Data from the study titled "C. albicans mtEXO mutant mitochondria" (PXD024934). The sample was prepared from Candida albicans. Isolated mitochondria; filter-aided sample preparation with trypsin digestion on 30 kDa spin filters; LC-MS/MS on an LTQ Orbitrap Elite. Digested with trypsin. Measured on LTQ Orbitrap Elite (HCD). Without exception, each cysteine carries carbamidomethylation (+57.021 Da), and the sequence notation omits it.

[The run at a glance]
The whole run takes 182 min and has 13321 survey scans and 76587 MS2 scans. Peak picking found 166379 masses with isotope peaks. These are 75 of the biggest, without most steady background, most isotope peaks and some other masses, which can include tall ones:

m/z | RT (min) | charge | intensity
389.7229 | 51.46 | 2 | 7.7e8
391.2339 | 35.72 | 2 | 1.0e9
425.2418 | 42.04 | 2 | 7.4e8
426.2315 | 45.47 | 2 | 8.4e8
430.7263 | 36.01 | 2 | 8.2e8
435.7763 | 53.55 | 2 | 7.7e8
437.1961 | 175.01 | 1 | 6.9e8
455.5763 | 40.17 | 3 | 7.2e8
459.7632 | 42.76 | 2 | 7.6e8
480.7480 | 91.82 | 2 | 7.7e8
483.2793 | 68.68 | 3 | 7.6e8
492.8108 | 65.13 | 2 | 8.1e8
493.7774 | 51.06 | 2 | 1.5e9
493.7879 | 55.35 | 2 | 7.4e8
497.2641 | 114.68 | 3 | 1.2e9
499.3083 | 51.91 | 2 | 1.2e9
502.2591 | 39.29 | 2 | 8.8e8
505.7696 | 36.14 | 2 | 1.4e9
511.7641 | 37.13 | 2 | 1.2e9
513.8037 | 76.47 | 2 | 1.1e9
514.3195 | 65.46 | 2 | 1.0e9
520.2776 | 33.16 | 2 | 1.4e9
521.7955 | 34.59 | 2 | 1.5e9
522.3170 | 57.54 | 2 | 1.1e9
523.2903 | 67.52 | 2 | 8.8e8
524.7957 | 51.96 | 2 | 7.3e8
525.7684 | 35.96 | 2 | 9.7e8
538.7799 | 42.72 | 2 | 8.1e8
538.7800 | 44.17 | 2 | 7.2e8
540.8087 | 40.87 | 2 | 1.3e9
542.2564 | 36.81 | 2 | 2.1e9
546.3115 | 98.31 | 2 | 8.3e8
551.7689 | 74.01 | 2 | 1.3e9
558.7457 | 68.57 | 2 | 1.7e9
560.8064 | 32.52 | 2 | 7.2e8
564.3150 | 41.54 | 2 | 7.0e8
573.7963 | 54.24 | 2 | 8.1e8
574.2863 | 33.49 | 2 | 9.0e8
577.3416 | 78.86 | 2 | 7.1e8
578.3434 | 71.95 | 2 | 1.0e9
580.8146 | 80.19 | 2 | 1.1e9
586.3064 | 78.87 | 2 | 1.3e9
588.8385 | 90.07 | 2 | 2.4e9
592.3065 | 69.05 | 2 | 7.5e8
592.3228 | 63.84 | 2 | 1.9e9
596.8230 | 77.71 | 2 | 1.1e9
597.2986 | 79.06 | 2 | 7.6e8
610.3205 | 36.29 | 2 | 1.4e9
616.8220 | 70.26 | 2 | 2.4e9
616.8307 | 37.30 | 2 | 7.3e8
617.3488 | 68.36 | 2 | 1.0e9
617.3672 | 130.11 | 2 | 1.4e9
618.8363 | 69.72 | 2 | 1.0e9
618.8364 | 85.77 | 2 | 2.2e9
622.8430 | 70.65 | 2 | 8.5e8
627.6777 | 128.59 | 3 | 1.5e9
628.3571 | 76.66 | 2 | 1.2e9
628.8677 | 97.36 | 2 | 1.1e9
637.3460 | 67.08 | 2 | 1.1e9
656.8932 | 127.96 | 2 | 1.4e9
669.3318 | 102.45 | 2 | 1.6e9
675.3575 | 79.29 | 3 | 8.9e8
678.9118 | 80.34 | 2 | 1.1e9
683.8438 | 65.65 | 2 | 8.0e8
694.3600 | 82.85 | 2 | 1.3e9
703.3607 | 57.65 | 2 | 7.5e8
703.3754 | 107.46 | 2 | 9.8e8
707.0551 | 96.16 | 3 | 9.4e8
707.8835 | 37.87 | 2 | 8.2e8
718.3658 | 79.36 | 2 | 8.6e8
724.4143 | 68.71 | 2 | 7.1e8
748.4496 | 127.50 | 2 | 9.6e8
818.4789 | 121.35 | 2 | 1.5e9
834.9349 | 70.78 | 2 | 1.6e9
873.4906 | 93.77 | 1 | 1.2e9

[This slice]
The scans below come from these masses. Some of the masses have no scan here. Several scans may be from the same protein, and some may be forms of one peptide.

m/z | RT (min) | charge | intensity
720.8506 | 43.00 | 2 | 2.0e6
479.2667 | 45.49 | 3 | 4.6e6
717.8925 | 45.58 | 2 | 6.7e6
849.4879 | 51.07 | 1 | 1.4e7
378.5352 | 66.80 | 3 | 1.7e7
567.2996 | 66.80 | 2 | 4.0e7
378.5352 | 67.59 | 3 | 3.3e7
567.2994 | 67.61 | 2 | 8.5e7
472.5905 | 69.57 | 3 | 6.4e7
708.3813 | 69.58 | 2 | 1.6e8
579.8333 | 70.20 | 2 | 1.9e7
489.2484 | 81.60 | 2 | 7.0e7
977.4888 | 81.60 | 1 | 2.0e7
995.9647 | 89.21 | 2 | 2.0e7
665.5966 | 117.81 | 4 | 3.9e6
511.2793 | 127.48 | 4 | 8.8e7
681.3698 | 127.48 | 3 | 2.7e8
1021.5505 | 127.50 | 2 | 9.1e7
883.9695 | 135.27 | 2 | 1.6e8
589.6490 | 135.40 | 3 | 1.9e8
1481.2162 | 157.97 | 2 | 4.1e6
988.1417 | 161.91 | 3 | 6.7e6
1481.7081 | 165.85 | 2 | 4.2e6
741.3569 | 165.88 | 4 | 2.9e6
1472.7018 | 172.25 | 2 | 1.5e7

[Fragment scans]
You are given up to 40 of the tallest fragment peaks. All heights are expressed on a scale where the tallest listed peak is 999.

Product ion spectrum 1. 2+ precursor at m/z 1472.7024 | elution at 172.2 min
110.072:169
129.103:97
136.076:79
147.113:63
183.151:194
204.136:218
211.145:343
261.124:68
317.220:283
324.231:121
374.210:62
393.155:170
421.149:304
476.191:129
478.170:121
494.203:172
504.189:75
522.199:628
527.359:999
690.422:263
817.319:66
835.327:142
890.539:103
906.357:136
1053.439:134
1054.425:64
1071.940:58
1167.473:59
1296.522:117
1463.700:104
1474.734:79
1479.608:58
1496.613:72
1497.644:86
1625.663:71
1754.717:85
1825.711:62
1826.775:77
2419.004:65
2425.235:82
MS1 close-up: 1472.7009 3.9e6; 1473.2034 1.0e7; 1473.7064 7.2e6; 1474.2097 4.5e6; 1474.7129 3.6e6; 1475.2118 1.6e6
Annotated peaks: 527.359 (y_5+); 522.199 (b_5+); 211.145 (internal-PL); 421.149 (b_4+); 317.220 (y_3+); 690.422 (y_6+); 204.136 (y_2+); 183.151 (internal-PL-CO); 494.203 (a_5+); 393.155 (a_4+); 110.072 (imm(H)); 835.327 (b_8+); 906.357 (b_9+); 1053.439 (b_10+); 324.231 (internal-PLI); 1296.522 (b_12+); 1463.700 (precursor-H2O++); 890.539 (y_8+); 129.103 (y_1-H2O+); 1754.717 (b_16+); 136.076 (imm(Y)); 504.189 (b_5-H2O+); 1625.663 (b_15+); 261.124 (internal-YP); 817.319 (b_8-H2O+); 147.113 (y_1+); 374.210 (internal-LYP); 1167.473 (b_11+); 1479.608 (b_14-NH3+)
Potential peptides:
1. EN(-17.03)GHTPSEAFNETVEEATQSLYPLIGK	70%
2. something unlisted	30%
Source protein: Ketol-acid reductoisomerase, mitochondrial (ILV5, A0A1D8PPG7), if the peptide is right

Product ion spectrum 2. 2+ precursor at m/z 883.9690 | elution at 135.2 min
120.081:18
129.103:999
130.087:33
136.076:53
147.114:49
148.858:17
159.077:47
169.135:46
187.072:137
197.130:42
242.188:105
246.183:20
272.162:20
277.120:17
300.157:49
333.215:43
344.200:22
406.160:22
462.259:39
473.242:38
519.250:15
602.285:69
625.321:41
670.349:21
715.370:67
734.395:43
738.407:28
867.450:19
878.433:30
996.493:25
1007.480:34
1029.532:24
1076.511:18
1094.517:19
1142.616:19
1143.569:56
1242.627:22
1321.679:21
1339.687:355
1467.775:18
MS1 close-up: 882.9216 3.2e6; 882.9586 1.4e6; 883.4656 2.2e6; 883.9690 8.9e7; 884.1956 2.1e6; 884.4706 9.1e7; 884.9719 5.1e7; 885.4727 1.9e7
Annotated peaks: 129.103 (y_1-H2O+); 1339.687 (y_11+); 187.072 (b_2+); 242.188 (internal-LK); 602.285 (internal-PVFEE); 715.370 (internal-PVFEEL); 1143.569 (y_9+); 136.076 (imm(Y)); 300.157 (b_3+); 147.114 (y_1+); 159.077 (a_2+); 169.135 (internal-PV-CO); 333.215 (y_3+); 734.395 (y_12++); 197.130 (internal-PV); 625.321 (y_5+); 462.259 (y_4+); 473.242 (internal-PVFE); 130.087 (y_1-NH3+); 738.407 (y_6+); 996.493 (y_8+); 1029.532 (b_9+); 406.160 (internal-FEE); 1242.627 (y_10+); 344.200 (internal-PVF); 1321.679 (y_11-H2O+); 670.349 (y_11++); 272.162 (a_3+); 246.183 (y_2+); 1142.616 (b_10+); 867.450 (y_7+); 1467.775 (y_12+); 120.081 (imm(F)); 277.120 (internal-FE); 519.250 (internal-FEEL)
Potential peptides:
1. DALKPVFEELYESVK	99%
Source protein: Ketol-acid reductoisomerase, mitochondrial (ILV5, A0A1D8PPG7)

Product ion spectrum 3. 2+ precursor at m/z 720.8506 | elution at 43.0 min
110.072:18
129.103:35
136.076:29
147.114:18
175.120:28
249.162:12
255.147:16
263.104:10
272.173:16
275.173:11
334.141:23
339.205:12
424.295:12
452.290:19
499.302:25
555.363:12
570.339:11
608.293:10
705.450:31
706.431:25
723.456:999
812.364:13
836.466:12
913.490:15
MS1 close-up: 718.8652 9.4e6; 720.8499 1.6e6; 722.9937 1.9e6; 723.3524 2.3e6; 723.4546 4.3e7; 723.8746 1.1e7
Annotated peaks: none
Potential peptides: no reliable match

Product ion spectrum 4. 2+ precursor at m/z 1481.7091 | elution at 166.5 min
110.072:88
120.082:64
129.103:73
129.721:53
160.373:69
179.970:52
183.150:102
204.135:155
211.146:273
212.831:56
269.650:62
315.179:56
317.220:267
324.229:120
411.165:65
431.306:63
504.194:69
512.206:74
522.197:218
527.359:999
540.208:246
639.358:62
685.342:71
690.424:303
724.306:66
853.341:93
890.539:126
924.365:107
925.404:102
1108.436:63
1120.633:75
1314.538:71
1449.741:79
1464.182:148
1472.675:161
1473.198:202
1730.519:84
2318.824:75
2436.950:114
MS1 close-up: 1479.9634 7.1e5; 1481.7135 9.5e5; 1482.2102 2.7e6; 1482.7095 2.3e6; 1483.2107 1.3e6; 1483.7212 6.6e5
Annotated peaks: 527.359 (y_5+); 690.424 (y_6+); 211.146 (internal-PL); 317.220 (y_3+); 540.208 (b_5+); 522.197 (b_5-H2O+); 1473.198 (precursor-NH3++); 204.135 (y_2+); 890.539 (y_8+); 324.229 (internal-PLI); 924.365 (b_9+); 183.150 (internal-PL-CO); 853.341 (b_8+); 110.072 (imm(H)); 129.103 (y_1-H2O+); 1314.538 (b_12+); 411.165 (internal-N(+0.98)GHT); 120.082 (imm(F))
Potential peptides:
1. EN(+0.98)GHTPSEAFNETVEEATQSLYPLIGK	85%
2. something unlisted	15%
Source protein: Ketol-acid reductoisomerase, mitochondrial (ILV5, A0A1D8PPG7)

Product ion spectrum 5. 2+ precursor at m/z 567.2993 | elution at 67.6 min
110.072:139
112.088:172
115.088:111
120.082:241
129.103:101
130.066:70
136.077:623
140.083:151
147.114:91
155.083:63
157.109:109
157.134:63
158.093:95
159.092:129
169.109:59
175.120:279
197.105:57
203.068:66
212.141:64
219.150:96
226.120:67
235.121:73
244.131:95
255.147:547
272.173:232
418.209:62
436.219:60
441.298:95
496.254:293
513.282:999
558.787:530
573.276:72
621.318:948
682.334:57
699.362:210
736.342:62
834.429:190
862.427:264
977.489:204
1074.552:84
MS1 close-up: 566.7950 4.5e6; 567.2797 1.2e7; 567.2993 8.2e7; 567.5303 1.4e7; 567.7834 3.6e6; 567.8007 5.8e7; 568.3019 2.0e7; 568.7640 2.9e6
Annotated peaks: 513.282 (b_5+); 621.318 (y_4+); 136.077 (imm(Y)); 255.147 (y_2-NH3+); 558.787 (precursor-NH3++); 496.254 (b_5-NH3+); 175.120 (y_1+); 862.427 (b_7+); 272.173 (y_2+); 699.362 (b_6+); 977.489 (y_8+); 834.429 (a_7+); 112.088 (imm(R-NH3)); 159.092 (imm(W)); 157.109 (y_1-H2O+); 158.093 (y_1-NH3+); 418.209 (y_3-NH3+); 736.342 (y_5+); 197.105 (b_2-NH3+); 682.334 (b_6-NH3+)
Potential peptides:
1. RGALDWYPR	99%
Source protein: Ketol-acid reductoisomerase, mitochondrial (ILV5, A0A1D8PPG7)

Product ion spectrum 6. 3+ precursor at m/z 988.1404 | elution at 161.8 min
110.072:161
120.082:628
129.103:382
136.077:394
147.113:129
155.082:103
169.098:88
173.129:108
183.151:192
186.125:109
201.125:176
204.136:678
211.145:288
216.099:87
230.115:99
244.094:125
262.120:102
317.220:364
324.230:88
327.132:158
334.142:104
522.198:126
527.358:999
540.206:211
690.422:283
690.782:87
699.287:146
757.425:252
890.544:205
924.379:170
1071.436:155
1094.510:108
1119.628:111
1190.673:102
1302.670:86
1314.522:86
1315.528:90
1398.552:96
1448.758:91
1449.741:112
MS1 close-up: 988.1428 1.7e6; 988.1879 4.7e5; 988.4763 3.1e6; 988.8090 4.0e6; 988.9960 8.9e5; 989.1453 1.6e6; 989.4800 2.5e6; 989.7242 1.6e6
Same neutral mass as scan 4, in a different charge state, but 5 min earlier. The peaks in common include scan 4's b_5+, b_9+, b_12+, y_2+, y_3+, y_5+, y_6+ and y_8+.
Annotated peaks: 527.358 (y_5+); 204.136 (y_2+); 120.082 (imm(F)); 136.077 (imm(Y)); 129.103 (y_1-H2O+); 317.220 (y_3+); 211.145 (internal-PL); 690.422 (y_6+); 540.206 (b_5+); 890.544 (y_8+); 183.151 (internal-PL-CO); 201.125 (internal-TV); 924.379 (b_9+); 110.072 (imm(H)); 1071.436 (b_10+); 699.287 (b_13-H2O++); 147.113 (y_1+); 522.198 (b_5-H2O+); 244.094 (internal-NE); 1119.628 (y_10+); 186.125 (y_2-H2O+); 173.129 (internal-TV-CO); 1190.673 (y_11+); 262.120 (internal-FN); 230.115 (internal-TQ); 1398.552 (b_13-NH3+); 1448.758 (y_13+); 1315.528 (b_12+ 13C); 324.230 (internal-PLI); 216.099 (internal-QS); 1302.670 (y_12-NH3+); 1314.522 (b_12+)
Potential peptides:
1. EN(+0.98)GHTPSEAFNETVEEATQSLYPLIGK	75%
2. something unlisted	25%
Source protein: Ketol-acid reductoisomerase, mitochondrial (ILV5, A0A1D8PPG7), if the peptide is right

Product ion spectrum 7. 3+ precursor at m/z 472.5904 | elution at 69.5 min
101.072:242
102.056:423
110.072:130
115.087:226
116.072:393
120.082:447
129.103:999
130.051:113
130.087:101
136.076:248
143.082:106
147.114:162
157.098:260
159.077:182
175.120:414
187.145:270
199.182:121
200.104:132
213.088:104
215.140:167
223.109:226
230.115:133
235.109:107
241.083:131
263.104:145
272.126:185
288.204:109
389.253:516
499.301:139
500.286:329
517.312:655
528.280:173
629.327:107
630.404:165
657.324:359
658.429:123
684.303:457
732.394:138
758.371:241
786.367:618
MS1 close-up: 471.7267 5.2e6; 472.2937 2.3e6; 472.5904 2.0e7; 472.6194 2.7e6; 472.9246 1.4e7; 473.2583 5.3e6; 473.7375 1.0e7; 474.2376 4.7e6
Annotated peaks: 517.312 (y_4+); 786.367 (b_6+); 389.253 (y_3+); 102.056 (a_1+); 175.120 (y_1+); 657.324 (b_5+); 500.286 (y_4-NH3+); 101.072 (imm(Q)); 758.371 (a_6+); 528.280 (b_4+); 499.301 (y_4-H2O+); 288.204 (y_2+); 629.327 (a_5+)
Potential peptides:
1. ERLEEELQTIR	99%
Source protein: Ketol-acid reductoisomerase, mitochondrial (ILV5, A0A1D8PPG7)

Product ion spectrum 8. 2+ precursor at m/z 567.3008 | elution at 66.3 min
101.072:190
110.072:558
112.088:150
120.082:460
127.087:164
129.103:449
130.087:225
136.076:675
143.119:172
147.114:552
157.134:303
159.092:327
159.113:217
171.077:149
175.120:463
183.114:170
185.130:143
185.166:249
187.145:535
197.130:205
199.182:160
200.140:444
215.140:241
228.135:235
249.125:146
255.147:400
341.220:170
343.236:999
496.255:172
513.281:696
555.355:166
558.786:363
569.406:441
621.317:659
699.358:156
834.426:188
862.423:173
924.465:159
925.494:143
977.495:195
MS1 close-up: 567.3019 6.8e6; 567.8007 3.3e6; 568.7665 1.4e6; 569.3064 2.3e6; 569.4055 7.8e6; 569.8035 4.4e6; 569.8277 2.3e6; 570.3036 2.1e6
Same precursor as scan 5. Shared peaks include scan 5's b_5+, b_6+, b_7+, y_1+, y_4+ and y_8+.
Annotated peaks: 513.281 (b_5+); 136.076 (imm(Y)); 621.317 (y_4+); 175.120 (y_1+); 255.147 (y_2-NH3+); 558.786 (precursor-NH3++); 159.092 (imm(W)); 977.495 (y_8+); 834.426 (a_7+); 862.423 (b_7+); 496.255 (b_5-NH3+); 699.358 (b_6+); 112.088 (imm(R-NH3))
Potential peptides:
1. RGALDWYPR	99%
Source protein: Ketol-acid reductoisomerase, mitochondrial (ILV5, A0A1D8PPG7)

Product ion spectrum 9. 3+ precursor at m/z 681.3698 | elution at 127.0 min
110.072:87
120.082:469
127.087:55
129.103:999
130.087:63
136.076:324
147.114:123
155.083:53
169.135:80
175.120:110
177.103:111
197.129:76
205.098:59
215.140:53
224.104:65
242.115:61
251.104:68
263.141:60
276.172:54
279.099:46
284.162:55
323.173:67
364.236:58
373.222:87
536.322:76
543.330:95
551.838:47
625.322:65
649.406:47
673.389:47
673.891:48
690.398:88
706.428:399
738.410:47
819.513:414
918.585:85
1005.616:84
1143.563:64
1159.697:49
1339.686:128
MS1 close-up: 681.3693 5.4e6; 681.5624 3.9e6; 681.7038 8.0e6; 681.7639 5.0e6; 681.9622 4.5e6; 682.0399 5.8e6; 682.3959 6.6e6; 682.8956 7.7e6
Relative to scan 2, this peptide measures about 275.16 Da heavier. Recurring here: scan 2's y_1+, y_5+, y_6+, y_9+ and y_11+.
Annotated peaks: 129.103 (y_1-H2O+); 120.082 (imm(F)); 136.076 (imm(Y)); 1339.686 (y_11+); 147.114 (y_1+); 625.322 (y_5+); 1143.563 (y_9+); 130.087 (y_1-NH3+); 276.172 (b_2+); 738.410 (y_6+)
Potential peptides:
1. FKDALKPVFEELYESVK	90%
Source protein: Ketol-acid reductoisomerase, mitochondrial (ILV5, A0A1D8PPG7)

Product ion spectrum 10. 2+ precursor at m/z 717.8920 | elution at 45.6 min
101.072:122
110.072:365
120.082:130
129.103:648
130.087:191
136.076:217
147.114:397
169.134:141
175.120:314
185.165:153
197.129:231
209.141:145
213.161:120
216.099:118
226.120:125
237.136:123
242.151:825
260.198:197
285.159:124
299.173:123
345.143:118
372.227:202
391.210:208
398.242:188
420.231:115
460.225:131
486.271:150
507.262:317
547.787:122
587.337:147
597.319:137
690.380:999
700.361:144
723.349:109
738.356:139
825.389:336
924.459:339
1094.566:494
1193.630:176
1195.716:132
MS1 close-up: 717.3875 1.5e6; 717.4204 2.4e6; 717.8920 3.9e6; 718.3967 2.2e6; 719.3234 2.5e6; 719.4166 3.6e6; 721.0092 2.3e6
Annotated peaks: 242.151 (b_3+); 129.103 (y_1-H2O+); 1094.566 (y_10+); 147.114 (y_1+); 110.072 (imm(H)); 924.459 (y_8+); 825.389 (y_7+); 372.227 (y_3+); 130.087 (y_1-NH3+); 398.242 (b_5+); 1193.630 (y_11+); 185.165 (internal-IV-CO); 486.271 (y_4+); 738.356 (y_6+); 597.319 (y_11++); 226.120 (internal-PQ); 101.072 (a_2+); 547.787 (y_10++); 213.161 (internal-IV)
Potential peptides:
1. GAIVGIVSHDNPQK	99%
Source protein: SUI1 domain-containing protein (CAALFM_C101900CA, A0A1D8PCL3)

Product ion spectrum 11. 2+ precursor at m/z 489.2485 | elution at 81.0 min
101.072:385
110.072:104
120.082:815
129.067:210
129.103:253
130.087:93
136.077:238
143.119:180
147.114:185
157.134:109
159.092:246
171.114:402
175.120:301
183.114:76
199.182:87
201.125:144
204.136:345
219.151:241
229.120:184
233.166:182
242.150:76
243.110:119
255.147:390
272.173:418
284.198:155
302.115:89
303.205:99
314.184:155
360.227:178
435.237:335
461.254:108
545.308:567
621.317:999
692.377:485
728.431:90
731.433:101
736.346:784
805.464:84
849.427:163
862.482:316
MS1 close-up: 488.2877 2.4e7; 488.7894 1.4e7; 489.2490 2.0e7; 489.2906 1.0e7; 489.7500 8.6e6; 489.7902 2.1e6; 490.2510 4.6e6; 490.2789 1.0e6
Compared with scan 5, the neutral mass is about 156.10 Da lighter. Recurring here: scan 5's y_1+, y_2+, y_4+ and y_5+.
Annotated peaks: 621.317 (y_4+); 736.346 (y_5+); 272.173 (y_2+); 255.147 (y_2-NH3+); 101.072 (a_2+); 435.237 (y_3+); 175.120 (y_1+); 159.092 (imm(W)); 136.077 (imm(Y)); 129.067 (b_2+); 229.120 (internal-LD); 849.427 (y_6+); 201.125 (internal-LD-CO); 302.115 (internal-DW); 242.150 (b_3+)
Potential peptides:
1. GALDWYPR	99%
Source protein: Ketol-acid reductoisomerase, mitochondrial (ILV5, A0A1D8PPG7)

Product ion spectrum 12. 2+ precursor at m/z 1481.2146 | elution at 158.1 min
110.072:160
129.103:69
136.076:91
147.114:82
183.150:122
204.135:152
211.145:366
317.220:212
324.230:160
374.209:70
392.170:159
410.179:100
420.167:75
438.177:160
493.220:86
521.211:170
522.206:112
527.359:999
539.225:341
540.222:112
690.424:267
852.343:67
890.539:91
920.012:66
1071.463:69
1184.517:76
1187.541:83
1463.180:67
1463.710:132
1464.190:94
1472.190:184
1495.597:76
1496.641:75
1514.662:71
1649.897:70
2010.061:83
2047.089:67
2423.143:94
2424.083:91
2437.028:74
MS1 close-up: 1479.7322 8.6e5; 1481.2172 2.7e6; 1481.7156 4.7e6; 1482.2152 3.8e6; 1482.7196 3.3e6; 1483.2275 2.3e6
Compared with scan 4, the neutral mass is about 0.99 Da lighter. Shared peaks include that scan's y_2+, y_3+, y_5+, y_6+ and y_8+. Moved by the same mass: scan 4's b_5+ to 539.225.
Annotated peaks: 527.359 (y_5+); 211.145 (internal-PL); 539.225 (b_5+); 690.424 (y_6+); 317.220 (y_3+); 521.211 (b_5-H2O+); 110.072 (imm(H)); 438.177 (b_4+); 324.230 (internal-PLI); 204.135 (y_2+); 183.150 (internal-PL-CO); 410.179 (a_4+); 890.539 (y_8+); 136.076 (imm(Y)); 147.114 (y_1+); 1496.641 (b_14-NH3+); 420.167 (b_4-H2O+); 374.209 (internal-LYP); 129.103 (y_1-H2O+); 1071.463 (b_20-NH3++)
Potential peptides:
1. ENGHTPSEAFNETVEEATQSLYPLIGK	90%
Source protein: Ketol-acid reductoisomerase, mitochondrial (ILV5, A0A1D8PPG7)

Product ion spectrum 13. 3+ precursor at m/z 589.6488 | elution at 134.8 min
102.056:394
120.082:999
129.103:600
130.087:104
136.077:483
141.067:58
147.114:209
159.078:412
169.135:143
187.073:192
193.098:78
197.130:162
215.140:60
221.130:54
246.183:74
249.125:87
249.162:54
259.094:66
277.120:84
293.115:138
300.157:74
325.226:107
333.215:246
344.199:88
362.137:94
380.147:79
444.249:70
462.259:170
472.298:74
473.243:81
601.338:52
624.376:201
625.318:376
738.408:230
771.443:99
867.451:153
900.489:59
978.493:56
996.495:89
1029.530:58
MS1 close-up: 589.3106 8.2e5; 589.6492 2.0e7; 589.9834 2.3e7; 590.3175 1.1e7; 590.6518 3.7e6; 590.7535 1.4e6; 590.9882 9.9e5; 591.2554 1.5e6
The same neutral mass as scan 2, at another charge and at about the same time. Recurring here: that scan's y_1+, y_2+, y_3+, y_4+, y_5+, y_6+, y_7+ and y_8+.
Annotated peaks: 120.082 (imm(F)); 129.103 (y_1-H2O+); 136.077 (imm(Y)); 159.078 (a_2+); 102.056 (imm(E)); 625.318 (y_5+); 333.215 (y_3+); 738.408 (y_6+); 147.114 (y_1+); 624.376 (b_6+); 187.073 (b_2+); 462.259 (y_4+); 197.130 (internal-PV); 867.451 (y_7+); 169.135 (internal-PV-CO); 293.115 (internal-YE); 325.226 (internal-KPV); 130.087 (y_1-NH3+); 771.443 (b_7+); 362.137 (internal-YES-H2O); 996.495 (y_8+); 344.199 (internal-PVF); 249.125 (internal-FE-CO); 277.120 (internal-FE); 473.243 (internal-PVFE); 380.147 (internal-YES); 300.157 (b_3+); 246.183 (y_2+); 472.298 (internal-KPVF); 444.249 (y_4-H2O+); 259.094 (internal-EE); 900.489 (b_8+); 1029.530 (b_9+); 978.493 (y_8-H2O+)
Potential peptides:
1. DALKPVFEELYESVK	99%
Source protein: Ketol-acid reductoisomerase, mitochondrial (ILV5, A0A1D8PPG7)

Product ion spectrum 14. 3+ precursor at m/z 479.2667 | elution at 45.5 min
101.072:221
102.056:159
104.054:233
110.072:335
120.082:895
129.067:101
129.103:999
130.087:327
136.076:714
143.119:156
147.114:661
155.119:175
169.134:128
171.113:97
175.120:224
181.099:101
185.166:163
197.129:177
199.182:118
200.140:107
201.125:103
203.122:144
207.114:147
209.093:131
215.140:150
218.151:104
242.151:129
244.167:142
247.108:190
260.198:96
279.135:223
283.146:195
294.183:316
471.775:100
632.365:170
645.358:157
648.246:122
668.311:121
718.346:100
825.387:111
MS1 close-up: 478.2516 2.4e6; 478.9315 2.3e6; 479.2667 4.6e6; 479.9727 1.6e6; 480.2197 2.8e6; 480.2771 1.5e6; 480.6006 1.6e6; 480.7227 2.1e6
Annotated peaks: 129.103 (y_1-H2O+); 147.114 (y_1+); 110.072 (imm(H)); 130.087 (y_1-NH3+); 101.072 (a_2+); 645.358 (y_12-NH3++); 242.151 (b_3+); 825.387 (y_7+); 129.067 (b_2+)
Potential peptides:
1. GAIVGIVSHDNPQK at M+1	55%
2. LSNRLFGGPEFAK	10%
3. something unlisted	35%
Source protein: SUI1 domain-containing protein (CAALFM_C101900CA, A0A1D8PCL3), if the peptide is right

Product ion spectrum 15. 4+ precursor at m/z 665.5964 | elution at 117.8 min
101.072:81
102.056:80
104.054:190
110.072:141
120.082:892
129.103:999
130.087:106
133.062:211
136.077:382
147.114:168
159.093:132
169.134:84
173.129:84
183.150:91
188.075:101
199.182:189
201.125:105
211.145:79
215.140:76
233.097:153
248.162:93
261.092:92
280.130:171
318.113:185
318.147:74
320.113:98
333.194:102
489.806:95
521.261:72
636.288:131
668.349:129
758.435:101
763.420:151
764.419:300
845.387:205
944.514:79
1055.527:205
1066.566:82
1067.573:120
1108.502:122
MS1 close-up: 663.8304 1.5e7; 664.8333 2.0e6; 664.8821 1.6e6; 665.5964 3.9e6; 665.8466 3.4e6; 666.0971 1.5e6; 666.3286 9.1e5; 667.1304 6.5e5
Annotated peaks: 129.103 (y_1-H2O+); 120.082 (imm(F)); 136.077 (imm(Y)); 147.114 (y_1+); 636.288 (y_6+); 130.087 (y_1-NH3+); 248.162 (y_2+); 102.056 (imm(E)); 521.261 (y_5+)
Potential peptides:
1. FKDALKPVFEELYESVKN(+0.98)GSETK	60%
2. something unlisted	40%
Source protein: Ketol-acid reductoisomerase, mitochondrial (ILV5, A0A1D8PPG7), if the peptide is right

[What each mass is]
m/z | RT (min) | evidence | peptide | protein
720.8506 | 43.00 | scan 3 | unassigned | -
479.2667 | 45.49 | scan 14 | GAIVGIVSHDNPQK at M+1 (uncertain) | SUI1 domain-containing protein (A0A1D8PCL3), if the peptide is right
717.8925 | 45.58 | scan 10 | GAIVGIVSHDNPQK | SUI1 domain-containing protein (A0A1D8PCL3)
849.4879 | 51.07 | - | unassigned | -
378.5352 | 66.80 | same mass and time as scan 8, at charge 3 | RGALDWYPR | ILV5
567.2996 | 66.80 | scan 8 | RGALDWYPR | ILV5
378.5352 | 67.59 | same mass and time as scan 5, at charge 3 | RGALDWYPR | ILV5
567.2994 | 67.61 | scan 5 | RGALDWYPR | ILV5
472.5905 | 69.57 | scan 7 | ERLEEELQTIR | ILV5
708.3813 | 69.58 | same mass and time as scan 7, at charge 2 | ERLEEELQTIR | ILV5
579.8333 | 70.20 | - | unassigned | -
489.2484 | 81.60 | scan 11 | GALDWYPR | ILV5
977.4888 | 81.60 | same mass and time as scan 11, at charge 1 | GALDWYPR | ILV5
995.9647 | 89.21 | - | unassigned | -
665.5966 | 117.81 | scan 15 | FKDALKPVFEELYESVKN(+0.98)GSETK (uncertain) | ILV5, if the peptide is right
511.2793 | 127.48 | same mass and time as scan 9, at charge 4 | FKDALKPVFEELYESVK | ILV5
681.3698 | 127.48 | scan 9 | FKDALKPVFEELYESVK | ILV5
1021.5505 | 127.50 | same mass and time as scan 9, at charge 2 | FKDALKPVFEELYESVK | ILV5
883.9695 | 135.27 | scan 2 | DALKPVFEELYESVK | ILV5
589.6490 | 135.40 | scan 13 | DALKPVFEELYESVK | ILV5
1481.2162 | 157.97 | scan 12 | ENGHTPSEAFNETVEEATQSLYPLIGK | ILV5
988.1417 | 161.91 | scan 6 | EN(+0.98)GHTPSEAFNETVEEATQSLYPLIGK (uncertain) | ILV5, if the peptide is right
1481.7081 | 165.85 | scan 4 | EN(+0.98)GHTPSEAFNETVEEATQSLYPLIGK | ILV5
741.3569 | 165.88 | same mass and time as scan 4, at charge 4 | EN(+0.98)GHTPSEAFNETVEEATQSLYPLIGK | ILV5
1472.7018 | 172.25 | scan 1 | EN(-17.03)GHTPSEAFNETVEEATQSLYPLIGK (uncertain) | ILV5, if the peptide is right

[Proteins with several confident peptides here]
- Scans 2, 4, 5, 7, 8, 9, 11, 12 and 13: 6 peptides of Ketol-acid reductoisomerase, mitochondrial (ILV5, A0A1D8PPG7). These scans cover residues 285-311, 327-352 and 371-381 of its 400 residues. Scans 1, 6 and 15 may belong here too.